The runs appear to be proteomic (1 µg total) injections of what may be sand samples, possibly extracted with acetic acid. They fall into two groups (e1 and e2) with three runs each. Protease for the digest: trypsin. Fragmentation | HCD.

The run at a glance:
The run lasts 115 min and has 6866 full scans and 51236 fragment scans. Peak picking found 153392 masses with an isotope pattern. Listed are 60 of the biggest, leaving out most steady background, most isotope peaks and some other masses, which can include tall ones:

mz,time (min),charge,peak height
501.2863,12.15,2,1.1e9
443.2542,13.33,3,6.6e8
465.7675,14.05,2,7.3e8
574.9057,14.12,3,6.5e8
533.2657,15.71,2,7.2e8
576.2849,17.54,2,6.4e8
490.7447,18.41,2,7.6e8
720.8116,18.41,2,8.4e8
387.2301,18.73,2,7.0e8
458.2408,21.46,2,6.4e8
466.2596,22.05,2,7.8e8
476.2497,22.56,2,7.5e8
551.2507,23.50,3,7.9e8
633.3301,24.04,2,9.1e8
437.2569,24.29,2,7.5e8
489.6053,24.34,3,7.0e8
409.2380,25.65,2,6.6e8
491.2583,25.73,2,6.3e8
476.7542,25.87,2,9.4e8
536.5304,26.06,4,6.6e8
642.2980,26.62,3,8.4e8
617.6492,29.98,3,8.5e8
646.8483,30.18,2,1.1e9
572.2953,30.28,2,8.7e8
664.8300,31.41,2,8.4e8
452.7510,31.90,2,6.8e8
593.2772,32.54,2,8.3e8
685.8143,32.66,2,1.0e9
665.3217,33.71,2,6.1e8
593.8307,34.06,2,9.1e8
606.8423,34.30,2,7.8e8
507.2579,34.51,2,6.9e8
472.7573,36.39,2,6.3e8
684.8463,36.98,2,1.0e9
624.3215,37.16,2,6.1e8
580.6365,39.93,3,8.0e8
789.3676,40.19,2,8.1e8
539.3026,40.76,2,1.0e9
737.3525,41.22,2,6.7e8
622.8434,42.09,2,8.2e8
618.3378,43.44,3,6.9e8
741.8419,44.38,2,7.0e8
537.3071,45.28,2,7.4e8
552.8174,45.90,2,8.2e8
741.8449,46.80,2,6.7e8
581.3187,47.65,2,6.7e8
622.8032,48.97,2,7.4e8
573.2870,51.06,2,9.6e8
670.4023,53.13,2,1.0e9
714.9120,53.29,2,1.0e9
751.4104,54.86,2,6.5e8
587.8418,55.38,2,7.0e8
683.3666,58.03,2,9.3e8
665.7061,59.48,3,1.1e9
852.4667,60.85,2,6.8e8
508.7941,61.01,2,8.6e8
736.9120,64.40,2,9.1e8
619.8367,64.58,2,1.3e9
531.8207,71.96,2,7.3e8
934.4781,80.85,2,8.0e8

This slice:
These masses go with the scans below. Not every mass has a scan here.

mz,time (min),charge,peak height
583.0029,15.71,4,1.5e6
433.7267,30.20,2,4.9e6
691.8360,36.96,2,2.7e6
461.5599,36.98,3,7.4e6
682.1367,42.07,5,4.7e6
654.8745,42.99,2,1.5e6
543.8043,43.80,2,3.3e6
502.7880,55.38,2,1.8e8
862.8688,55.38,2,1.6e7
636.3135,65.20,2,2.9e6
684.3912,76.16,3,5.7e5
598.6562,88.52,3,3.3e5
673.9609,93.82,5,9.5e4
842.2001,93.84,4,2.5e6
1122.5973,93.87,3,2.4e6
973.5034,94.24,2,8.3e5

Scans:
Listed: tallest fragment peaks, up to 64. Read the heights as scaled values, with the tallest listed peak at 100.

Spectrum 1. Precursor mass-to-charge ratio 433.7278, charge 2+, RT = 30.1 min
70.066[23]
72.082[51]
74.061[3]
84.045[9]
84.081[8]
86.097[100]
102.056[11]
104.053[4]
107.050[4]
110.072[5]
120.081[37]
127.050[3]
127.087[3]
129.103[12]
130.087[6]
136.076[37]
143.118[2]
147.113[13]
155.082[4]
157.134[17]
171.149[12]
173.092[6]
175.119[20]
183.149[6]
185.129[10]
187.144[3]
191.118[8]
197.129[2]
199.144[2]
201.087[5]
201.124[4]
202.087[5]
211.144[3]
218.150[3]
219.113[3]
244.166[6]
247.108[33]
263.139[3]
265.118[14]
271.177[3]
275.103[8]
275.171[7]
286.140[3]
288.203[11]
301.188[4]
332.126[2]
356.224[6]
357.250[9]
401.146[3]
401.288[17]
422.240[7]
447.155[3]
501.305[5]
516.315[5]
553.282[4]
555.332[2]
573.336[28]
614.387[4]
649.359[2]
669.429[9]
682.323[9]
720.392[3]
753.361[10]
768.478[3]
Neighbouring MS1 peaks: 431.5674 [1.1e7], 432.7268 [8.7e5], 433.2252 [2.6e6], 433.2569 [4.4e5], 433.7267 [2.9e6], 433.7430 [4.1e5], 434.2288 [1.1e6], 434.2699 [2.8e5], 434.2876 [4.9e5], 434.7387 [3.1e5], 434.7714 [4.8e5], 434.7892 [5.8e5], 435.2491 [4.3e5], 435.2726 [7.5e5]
Possible sequences:
1. LAEMFGAK | confident, 99%
Explained peaks: E-18 immonium 84.045, K-17 immonium 84.081, L/I immonium 86.097, E immonium 102.056, M immonium 104.053, F immonium 120.081, y1-18 129.103, y1-17 130.087, y1 147.113, a2 157.134, b2 185.129, y2-17 201.124, y2 218.150, y3 275.171, internal-AEM 332.126, y4 422.240, y5 553.282, y6 682.323, y7 753.361

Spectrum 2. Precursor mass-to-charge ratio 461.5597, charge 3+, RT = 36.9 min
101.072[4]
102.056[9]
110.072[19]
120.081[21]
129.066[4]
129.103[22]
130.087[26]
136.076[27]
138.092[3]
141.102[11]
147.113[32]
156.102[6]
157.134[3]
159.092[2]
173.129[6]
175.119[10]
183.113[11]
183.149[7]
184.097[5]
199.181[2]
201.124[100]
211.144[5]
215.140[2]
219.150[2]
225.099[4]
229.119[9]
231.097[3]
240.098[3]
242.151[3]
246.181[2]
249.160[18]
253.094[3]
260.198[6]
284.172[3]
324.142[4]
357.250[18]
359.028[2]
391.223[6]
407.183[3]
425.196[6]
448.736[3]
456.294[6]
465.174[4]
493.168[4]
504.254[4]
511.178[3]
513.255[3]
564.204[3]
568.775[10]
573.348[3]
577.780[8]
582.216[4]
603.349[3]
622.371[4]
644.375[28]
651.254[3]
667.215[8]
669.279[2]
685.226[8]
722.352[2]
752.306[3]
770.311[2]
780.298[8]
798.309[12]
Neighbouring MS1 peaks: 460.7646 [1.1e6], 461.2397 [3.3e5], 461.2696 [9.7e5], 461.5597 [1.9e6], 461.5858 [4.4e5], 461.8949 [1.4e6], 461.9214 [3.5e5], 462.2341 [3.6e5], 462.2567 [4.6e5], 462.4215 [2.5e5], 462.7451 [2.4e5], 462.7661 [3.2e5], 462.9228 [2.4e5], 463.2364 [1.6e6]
Possible sequences:
1. DLEEDHACIPLK | fairly confident, 90%
2. DLEEDHACIPIK | doubtful, 10%
Mass alone cannot separate the I and L versions.
Explained peaks, taking the likeliest candidate: E immonium 102.056, H immonium 110.072, y1-18 129.103, y1-17 130.087, y1 147.113, internal-IP-28 183.149, a2 201.124, internal-IP 211.144, internal-DH-28 225.099, b2 229.119, internal-DH 253.094, y2 260.198, y3 357.250, y7^2+ 391.223, internal-HACI 425.196, y8^2+ 448.736, y9-18^2+ 504.254, internal-EEDH 511.178, y9^2+ 513.255, y10-18^2+ 568.775, y5 573.348, y10^2+ 577.780, y6 644.375

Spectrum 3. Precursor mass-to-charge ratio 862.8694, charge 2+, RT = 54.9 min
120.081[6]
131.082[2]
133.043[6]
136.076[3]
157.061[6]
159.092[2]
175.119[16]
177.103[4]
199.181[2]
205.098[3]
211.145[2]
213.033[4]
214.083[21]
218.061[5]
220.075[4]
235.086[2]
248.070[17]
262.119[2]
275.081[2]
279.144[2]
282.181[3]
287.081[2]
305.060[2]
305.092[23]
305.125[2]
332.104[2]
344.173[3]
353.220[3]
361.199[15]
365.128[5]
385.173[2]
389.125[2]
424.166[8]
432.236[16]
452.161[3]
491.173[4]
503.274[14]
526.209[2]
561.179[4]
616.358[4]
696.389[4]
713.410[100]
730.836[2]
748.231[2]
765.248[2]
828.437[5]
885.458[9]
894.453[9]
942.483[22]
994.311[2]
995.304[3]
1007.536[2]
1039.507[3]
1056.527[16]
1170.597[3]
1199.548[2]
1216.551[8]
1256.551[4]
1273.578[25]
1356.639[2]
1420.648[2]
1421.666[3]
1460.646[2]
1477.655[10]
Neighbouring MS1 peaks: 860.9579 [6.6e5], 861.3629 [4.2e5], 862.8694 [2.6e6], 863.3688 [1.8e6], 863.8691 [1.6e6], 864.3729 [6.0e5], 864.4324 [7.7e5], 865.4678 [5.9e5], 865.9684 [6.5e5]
Possible sequences:
1. SC(cam)GFGC(cam)NGGDPLAAWR | confident, 99%
Explained peaks: F immonium 120.081, C(cam) immonium 133.043, W immonium 159.092, y1 175.119, internal-GF-28 177.103, internal-GF 205.098, internal-PL 211.145, internal-C(cam)G 218.061, a2 220.075, b2 248.070, internal-GFG 262.119, internal-C(cam)N 275.081, internal-PLA 282.181, b3-18 287.081, b3 305.092, internal-GC(cam)N 332.104, y2-17 344.173, internal-PLAA 353.220, y2 361.199, internal-C(cam)GF 365.128, internal-GC(cam)NG 389.125, a4 424.166, y3 432.236, b4 452.161, b5-18 491.173, y4 503.274, y5 616.358, y6-17 696.389, y6 713.410, b7-18 765.248, y7 828.437, y8 885.458, y9 942.483, b10-18 994.311, b10-17 995.304, y10-17 1039.507, y10 1056.527, y11 1216.551, y12-17 1256.551, y12 1273.578, y13 1420.648, y14-17 1460.646, y14 1477.655

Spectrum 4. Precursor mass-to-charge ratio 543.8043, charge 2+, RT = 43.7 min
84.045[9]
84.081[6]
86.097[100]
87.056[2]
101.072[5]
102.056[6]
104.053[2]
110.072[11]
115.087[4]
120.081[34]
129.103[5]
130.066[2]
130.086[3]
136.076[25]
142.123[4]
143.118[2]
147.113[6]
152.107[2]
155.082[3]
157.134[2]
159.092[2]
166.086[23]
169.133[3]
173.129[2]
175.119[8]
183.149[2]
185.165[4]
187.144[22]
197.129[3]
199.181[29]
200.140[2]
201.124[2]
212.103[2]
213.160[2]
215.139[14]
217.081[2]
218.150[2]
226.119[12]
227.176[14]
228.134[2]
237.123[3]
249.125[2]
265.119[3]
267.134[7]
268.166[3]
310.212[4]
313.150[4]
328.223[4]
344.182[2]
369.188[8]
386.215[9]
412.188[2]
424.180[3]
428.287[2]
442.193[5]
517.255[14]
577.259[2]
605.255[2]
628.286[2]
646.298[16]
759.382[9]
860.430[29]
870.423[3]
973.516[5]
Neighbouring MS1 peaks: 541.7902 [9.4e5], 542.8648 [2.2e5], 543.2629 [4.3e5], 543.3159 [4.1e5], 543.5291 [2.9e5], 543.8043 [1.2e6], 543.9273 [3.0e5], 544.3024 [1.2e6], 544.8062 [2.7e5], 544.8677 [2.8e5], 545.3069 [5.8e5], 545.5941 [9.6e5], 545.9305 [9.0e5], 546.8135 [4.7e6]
Possible sequences:
1. ILTLEMPNR | confident, 99%
Explained peaks: E-18 immonium 84.045, L/I immonium 86.097, N immonium 87.056, E immonium 102.056, M immonium 104.053, y1 175.119, internal-LT-28 187.144, internal-LT-18 197.129, a2 199.181, internal-PN 212.103, internal-LT 215.139, b2 227.176, b3-18 310.212, b3 328.223, internal-TLE 344.182, y3-17 369.188, y3 386.215, y4 517.255, y5-18 628.286, y5 646.298, y6 759.382, y7 860.430, y8 973.516

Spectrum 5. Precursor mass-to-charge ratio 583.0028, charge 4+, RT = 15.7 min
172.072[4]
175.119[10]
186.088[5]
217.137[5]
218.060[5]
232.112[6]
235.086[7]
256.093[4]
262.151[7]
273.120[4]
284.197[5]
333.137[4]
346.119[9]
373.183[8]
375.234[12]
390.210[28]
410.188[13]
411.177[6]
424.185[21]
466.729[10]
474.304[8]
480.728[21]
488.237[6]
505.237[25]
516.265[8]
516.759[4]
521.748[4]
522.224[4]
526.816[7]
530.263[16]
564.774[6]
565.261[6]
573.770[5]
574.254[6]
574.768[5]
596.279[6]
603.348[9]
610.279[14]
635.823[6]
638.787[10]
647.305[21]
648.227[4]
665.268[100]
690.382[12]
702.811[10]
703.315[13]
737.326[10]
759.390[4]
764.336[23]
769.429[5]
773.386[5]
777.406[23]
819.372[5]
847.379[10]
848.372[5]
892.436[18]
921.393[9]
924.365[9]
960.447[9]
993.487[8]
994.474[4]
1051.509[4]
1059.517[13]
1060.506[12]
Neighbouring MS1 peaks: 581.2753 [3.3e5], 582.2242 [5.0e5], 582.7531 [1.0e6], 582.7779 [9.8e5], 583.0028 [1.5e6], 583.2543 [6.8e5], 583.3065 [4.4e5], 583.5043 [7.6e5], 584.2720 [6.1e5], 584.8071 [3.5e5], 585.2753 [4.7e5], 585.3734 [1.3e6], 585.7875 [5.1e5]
Possible sequences:
1. LC(cam)HQNGHLVC(cam)GQC(cam)VC(cam)DQSR picked at isotope +1 | confident, 98%
Explained peaks: internal-NG 172.072, y1 175.119, internal-GQ 186.088, internal-C(cam)G 218.060, y2 262.151, y5^2+ 333.137, internal-C(cam)GQ 346.119, y3-17 373.183, y3 390.210, b3 411.177, b7^2+ 424.185, b8^2+ 480.728, y4 505.237, b9-17^2+ 521.748, b13^3+ 522.224, b9^2+ 530.263, b10^2+ 610.279, b11^2+ 638.787, y5 665.268, b12^2+ 702.811, b12^2+ isotope 703.315, y6 764.336, y7 924.365, b8 960.447, b9 1059.517

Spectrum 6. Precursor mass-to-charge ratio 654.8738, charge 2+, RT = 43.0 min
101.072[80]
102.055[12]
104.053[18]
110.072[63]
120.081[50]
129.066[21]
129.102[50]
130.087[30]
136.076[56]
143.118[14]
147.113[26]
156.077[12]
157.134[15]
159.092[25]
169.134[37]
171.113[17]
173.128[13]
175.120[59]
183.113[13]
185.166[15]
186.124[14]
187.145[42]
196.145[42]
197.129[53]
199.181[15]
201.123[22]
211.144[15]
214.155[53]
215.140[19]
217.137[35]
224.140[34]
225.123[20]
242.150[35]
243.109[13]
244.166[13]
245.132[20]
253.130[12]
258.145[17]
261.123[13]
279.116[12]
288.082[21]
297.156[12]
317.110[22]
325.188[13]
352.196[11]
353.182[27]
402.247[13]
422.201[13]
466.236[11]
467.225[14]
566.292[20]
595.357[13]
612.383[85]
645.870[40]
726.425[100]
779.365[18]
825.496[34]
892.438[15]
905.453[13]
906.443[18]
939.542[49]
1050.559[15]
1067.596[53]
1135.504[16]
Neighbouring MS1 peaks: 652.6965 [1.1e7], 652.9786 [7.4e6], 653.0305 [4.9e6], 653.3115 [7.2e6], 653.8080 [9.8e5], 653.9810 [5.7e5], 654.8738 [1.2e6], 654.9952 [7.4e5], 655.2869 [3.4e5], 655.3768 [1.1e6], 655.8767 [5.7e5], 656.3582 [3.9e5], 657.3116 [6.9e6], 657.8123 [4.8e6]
Possible sequences:
1. QLQNVNPLNLR | confident, 99%
Explained peaks: a1 101.072, y1 175.120, internal-PL 211.144, a2 214.155, b2-18 224.140, b2-17 225.123, b2 242.150, internal-QN 243.109, internal-NPL 325.188, b3-18 352.196, b3-17 353.182, y3 402.247, b4-17 467.225, b5-17 566.292, y5-17 595.357, y5 612.383, parent-18^2+ 645.870, y6 726.425, y7 825.496, y8 939.542, y9 1067.596

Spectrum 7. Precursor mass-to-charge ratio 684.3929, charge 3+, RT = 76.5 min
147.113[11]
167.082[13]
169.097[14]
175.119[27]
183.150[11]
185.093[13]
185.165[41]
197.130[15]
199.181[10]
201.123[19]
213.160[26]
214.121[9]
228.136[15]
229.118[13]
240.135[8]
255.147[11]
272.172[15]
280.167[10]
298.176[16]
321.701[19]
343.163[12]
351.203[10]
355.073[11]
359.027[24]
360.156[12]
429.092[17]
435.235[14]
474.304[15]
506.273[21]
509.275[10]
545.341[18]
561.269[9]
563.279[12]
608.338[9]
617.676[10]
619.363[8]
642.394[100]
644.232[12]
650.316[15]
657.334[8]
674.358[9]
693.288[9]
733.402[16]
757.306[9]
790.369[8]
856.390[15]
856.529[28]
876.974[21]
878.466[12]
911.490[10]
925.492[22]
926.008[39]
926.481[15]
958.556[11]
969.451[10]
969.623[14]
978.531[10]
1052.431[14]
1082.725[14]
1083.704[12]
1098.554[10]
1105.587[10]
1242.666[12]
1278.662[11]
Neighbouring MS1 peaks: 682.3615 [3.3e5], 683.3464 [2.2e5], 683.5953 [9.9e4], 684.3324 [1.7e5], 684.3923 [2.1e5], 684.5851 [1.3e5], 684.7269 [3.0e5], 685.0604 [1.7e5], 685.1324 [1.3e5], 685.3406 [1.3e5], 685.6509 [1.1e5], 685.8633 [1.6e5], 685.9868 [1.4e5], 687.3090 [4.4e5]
Possible sequences:
1. IVEFDDHILITIPALSVR | confident, 99%
Explained peaks: y1 175.119, a2 185.165, b2 213.160, y6^2+ 321.701, y4 474.304, y5 545.341, y6 642.394, b7 856.390, y8 856.529, y16-17^2+ 911.490

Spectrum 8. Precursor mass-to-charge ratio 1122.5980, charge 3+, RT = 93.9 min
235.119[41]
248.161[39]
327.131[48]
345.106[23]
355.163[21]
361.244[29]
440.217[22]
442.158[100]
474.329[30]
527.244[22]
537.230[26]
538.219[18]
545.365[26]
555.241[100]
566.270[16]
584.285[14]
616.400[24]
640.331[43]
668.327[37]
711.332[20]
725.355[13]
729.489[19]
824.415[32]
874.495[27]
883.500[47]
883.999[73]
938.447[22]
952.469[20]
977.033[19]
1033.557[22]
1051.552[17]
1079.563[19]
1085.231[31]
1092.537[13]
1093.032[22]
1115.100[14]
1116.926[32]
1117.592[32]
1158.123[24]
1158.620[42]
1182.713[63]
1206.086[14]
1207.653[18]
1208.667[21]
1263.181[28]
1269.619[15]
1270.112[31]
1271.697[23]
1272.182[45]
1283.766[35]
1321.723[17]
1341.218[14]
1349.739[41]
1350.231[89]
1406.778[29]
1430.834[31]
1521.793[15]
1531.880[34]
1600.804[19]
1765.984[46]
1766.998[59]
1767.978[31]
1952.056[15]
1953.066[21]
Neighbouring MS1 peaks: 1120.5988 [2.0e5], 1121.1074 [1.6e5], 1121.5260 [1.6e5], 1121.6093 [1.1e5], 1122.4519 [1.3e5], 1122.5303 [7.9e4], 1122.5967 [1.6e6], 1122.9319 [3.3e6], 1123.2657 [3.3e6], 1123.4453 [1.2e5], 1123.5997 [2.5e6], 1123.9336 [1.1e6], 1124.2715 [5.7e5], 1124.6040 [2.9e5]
Possible sequences:
1. LPNDDIGVQVSYLGEPHTFTPEQVLAALLTK | confident, 99%
Explained peaks: internal-PH 235.119, y2 248.161, internal-PND 327.131, internal-NDD 345.106, internal-PEQ 355.163, y3 361.244, b4 440.217, internal-PNDD 442.158, y4 474.329, b5-18 537.230, b5-17 538.219, y5 545.365, b5 555.241, internal-PHTFT 584.285, y6 616.400, a6 640.331, b6 668.327, b7 725.355, y7 729.489, b8 824.415, y16-18^2+ 874.495, y16^2+ 883.500, y16^2+ isotope 883.999, b9 952.469, b10 1051.552, b20^2+ 1092.537, b20^2+ isotope 1093.032, parent-17^3+ 1116.926, y21^2+ 1158.123, y21^2+ isotope 1158.620, y11 1182.713, y22^2+ 1207.653, y23-17^2+ 1263.181, b23^2+ 1269.619, b23^2+ isotope 1270.112, y23^2+ 1271.697, y12 1283.766, y25-17^2+ 1341.218, y25^2+ 1349.739, y25^2+ isotope 1350.231, y13 1430.834, y14 1531.880, b15 1600.804, y16 1765.984, y16 isotope 1766.998, y18 1952.056, y18 isotope 1953.066

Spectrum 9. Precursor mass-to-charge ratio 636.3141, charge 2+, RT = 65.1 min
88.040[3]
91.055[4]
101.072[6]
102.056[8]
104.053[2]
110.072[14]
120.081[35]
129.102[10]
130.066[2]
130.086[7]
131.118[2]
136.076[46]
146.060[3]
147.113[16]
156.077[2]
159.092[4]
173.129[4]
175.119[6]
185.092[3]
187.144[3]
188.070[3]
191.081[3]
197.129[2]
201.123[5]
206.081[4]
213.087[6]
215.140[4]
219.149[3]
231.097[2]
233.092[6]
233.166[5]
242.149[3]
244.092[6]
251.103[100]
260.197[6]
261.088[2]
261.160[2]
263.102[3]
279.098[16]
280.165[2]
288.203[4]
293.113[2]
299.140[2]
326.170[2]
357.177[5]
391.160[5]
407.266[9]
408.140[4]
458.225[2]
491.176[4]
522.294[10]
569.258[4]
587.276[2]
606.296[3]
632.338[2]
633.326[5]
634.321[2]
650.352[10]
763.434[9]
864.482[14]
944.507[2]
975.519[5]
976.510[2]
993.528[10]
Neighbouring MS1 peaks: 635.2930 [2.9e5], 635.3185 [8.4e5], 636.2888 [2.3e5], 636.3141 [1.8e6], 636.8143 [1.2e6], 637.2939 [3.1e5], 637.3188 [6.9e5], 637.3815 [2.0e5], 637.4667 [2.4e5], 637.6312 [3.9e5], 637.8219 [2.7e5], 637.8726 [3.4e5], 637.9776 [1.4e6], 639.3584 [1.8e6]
Possible sequences:
1. DYETLQDFLK | confident, 99%
Explained peaks: a1 88.040, Q immonium 101.072, E immonium 102.056, F immonium 120.081, y1-18 129.102, y1-17 130.086, Y immonium 136.076, y1 147.113, internal-TL-28 187.144, internal-TL-18 197.129, internal-ET-18 213.087, internal-TL 215.140, internal-ET 231.097, internal-FL-28 233.166, internal-LQ 242.149, internal-QD 244.092, a2 251.103, y2 260.197, b2-18 261.088, internal-FL 261.160, internal-DF 263.102, b2 279.098, internal-YE 293.113, internal-LQD 357.177, internal-QDF 391.160, y3 407.266, b3 408.140, internal-TLQD 458.225, b4-18 491.176, y4 522.294, y5-18 632.338, y5-17 633.326, y5 650.352, y6 763.434, y7 864.482, y8-18 975.519, y8 993.528

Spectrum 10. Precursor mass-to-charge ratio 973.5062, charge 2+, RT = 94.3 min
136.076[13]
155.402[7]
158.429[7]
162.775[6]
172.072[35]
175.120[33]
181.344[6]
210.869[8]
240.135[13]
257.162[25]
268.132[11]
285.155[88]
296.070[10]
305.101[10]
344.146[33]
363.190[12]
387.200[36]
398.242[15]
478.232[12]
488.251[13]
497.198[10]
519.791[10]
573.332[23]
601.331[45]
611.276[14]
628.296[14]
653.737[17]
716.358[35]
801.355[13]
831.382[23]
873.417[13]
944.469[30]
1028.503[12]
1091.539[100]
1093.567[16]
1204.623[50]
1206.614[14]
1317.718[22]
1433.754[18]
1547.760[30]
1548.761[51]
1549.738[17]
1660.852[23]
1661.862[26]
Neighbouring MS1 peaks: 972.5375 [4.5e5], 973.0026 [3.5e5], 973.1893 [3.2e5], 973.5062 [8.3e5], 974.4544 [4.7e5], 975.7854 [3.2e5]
Possible sequences:
1. NGLIDDLIFLDDLTPDR picked at isotope +1 | confident, 99%
Explained peaks: b2 172.072, y1 175.120, a3 257.162, b3-17 268.132, b3 285.155, internal-IDD 344.146, y3 387.200, b4 398.242, y4 488.251, y5 601.331, b6 628.296, y6 716.358, y7 831.382, y8 944.469, y9 1091.539, y10 1204.623, y11 1317.718, y13 1547.760, y13 isotope 1548.761, y14 1660.852, y14 isotope 1661.862

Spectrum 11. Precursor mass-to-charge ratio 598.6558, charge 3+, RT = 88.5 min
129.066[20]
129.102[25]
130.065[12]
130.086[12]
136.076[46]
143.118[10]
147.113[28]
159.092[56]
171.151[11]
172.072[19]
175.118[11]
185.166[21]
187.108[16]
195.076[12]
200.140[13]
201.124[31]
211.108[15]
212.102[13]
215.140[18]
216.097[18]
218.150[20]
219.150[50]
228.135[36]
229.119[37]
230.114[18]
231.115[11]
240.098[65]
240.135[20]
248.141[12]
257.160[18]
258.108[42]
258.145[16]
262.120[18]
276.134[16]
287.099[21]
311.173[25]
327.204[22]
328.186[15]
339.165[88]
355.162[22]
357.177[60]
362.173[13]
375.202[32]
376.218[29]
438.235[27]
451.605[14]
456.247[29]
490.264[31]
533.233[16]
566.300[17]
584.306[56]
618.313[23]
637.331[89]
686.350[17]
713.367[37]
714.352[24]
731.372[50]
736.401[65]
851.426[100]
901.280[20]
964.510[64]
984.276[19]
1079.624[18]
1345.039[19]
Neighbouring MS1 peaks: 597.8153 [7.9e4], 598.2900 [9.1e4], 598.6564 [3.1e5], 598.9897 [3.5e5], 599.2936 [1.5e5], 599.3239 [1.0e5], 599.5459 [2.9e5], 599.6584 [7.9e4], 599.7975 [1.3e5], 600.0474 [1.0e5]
Possible sequences:
1. EQVVQFVLDVFNTQK | confident, 99%
Explained peaks: y1-18 129.102, y1-17 130.086, y1 147.113, internal-QV-28 200.140, internal-LD-28 201.124, internal-NT 216.097, internal-QV 228.135, internal-LD 229.119, a2 230.114, b2-18 240.098, internal-QF-28 248.141, y2-18 257.160, b2 258.108, y2-17 258.145, internal-FN 262.120, internal-QF 276.134, internal-QVV 327.204, internal-VLD 328.186, b3-18 339.165, b3 357.177, internal-DVF 362.173, internal-VQF 375.202, y3 376.218, b4-18 438.235, b4 456.247, y4 490.264, b5-18 566.300, b5 584.306, y5 637.331, b6-18 713.367, b6-17 714.352, b6 731.372, y6 736.401, y7 851.426, y8 964.510

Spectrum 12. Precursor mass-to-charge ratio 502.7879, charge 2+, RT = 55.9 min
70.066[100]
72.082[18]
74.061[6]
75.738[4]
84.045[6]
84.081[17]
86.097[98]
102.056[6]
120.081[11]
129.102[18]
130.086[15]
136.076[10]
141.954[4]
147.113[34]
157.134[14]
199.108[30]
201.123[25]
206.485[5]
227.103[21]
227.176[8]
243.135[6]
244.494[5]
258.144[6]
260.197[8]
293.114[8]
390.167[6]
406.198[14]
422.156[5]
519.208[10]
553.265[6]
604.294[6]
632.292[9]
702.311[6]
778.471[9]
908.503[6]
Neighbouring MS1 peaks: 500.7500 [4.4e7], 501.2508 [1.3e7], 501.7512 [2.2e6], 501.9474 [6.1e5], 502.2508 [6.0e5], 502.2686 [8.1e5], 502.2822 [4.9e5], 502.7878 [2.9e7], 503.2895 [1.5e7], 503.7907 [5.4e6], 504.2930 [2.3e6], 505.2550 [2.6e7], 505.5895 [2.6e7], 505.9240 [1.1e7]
Possible sequences: no peptide assigned

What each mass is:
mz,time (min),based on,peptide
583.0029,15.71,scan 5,LC(cam)HQNGHLVC(cam)GQC(cam)VC(cam)DQSR picked at isotope +1
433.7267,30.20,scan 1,LAEMFGAK
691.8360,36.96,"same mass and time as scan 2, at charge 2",DLEEDHACIPLK
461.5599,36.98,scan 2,DLEEDHACIPLK
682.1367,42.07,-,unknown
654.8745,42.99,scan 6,QLQNVNPLNLR
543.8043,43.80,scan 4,ILTLEMPNR
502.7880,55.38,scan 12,unknown
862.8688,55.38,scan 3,SC(cam)GFGC(cam)NGGDPLAAWR
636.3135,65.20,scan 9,DYETLQDFLK
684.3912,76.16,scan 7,IVEFDDHILITIPALSVR
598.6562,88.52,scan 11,EQVVQFVLDVFNTQK
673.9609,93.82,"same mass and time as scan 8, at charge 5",LPNDDIGVQVSYLGEPHTFTPEQVLAALLTK
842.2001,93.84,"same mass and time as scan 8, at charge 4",LPNDDIGVQVSYLGEPHTFTPEQVLAALLTK
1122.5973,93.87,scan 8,LPNDDIGVQVSYLGEPHTFTPEQVLAALLTK
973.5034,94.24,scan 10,NGLIDDLIFLDDLTPDR picked at isotope +1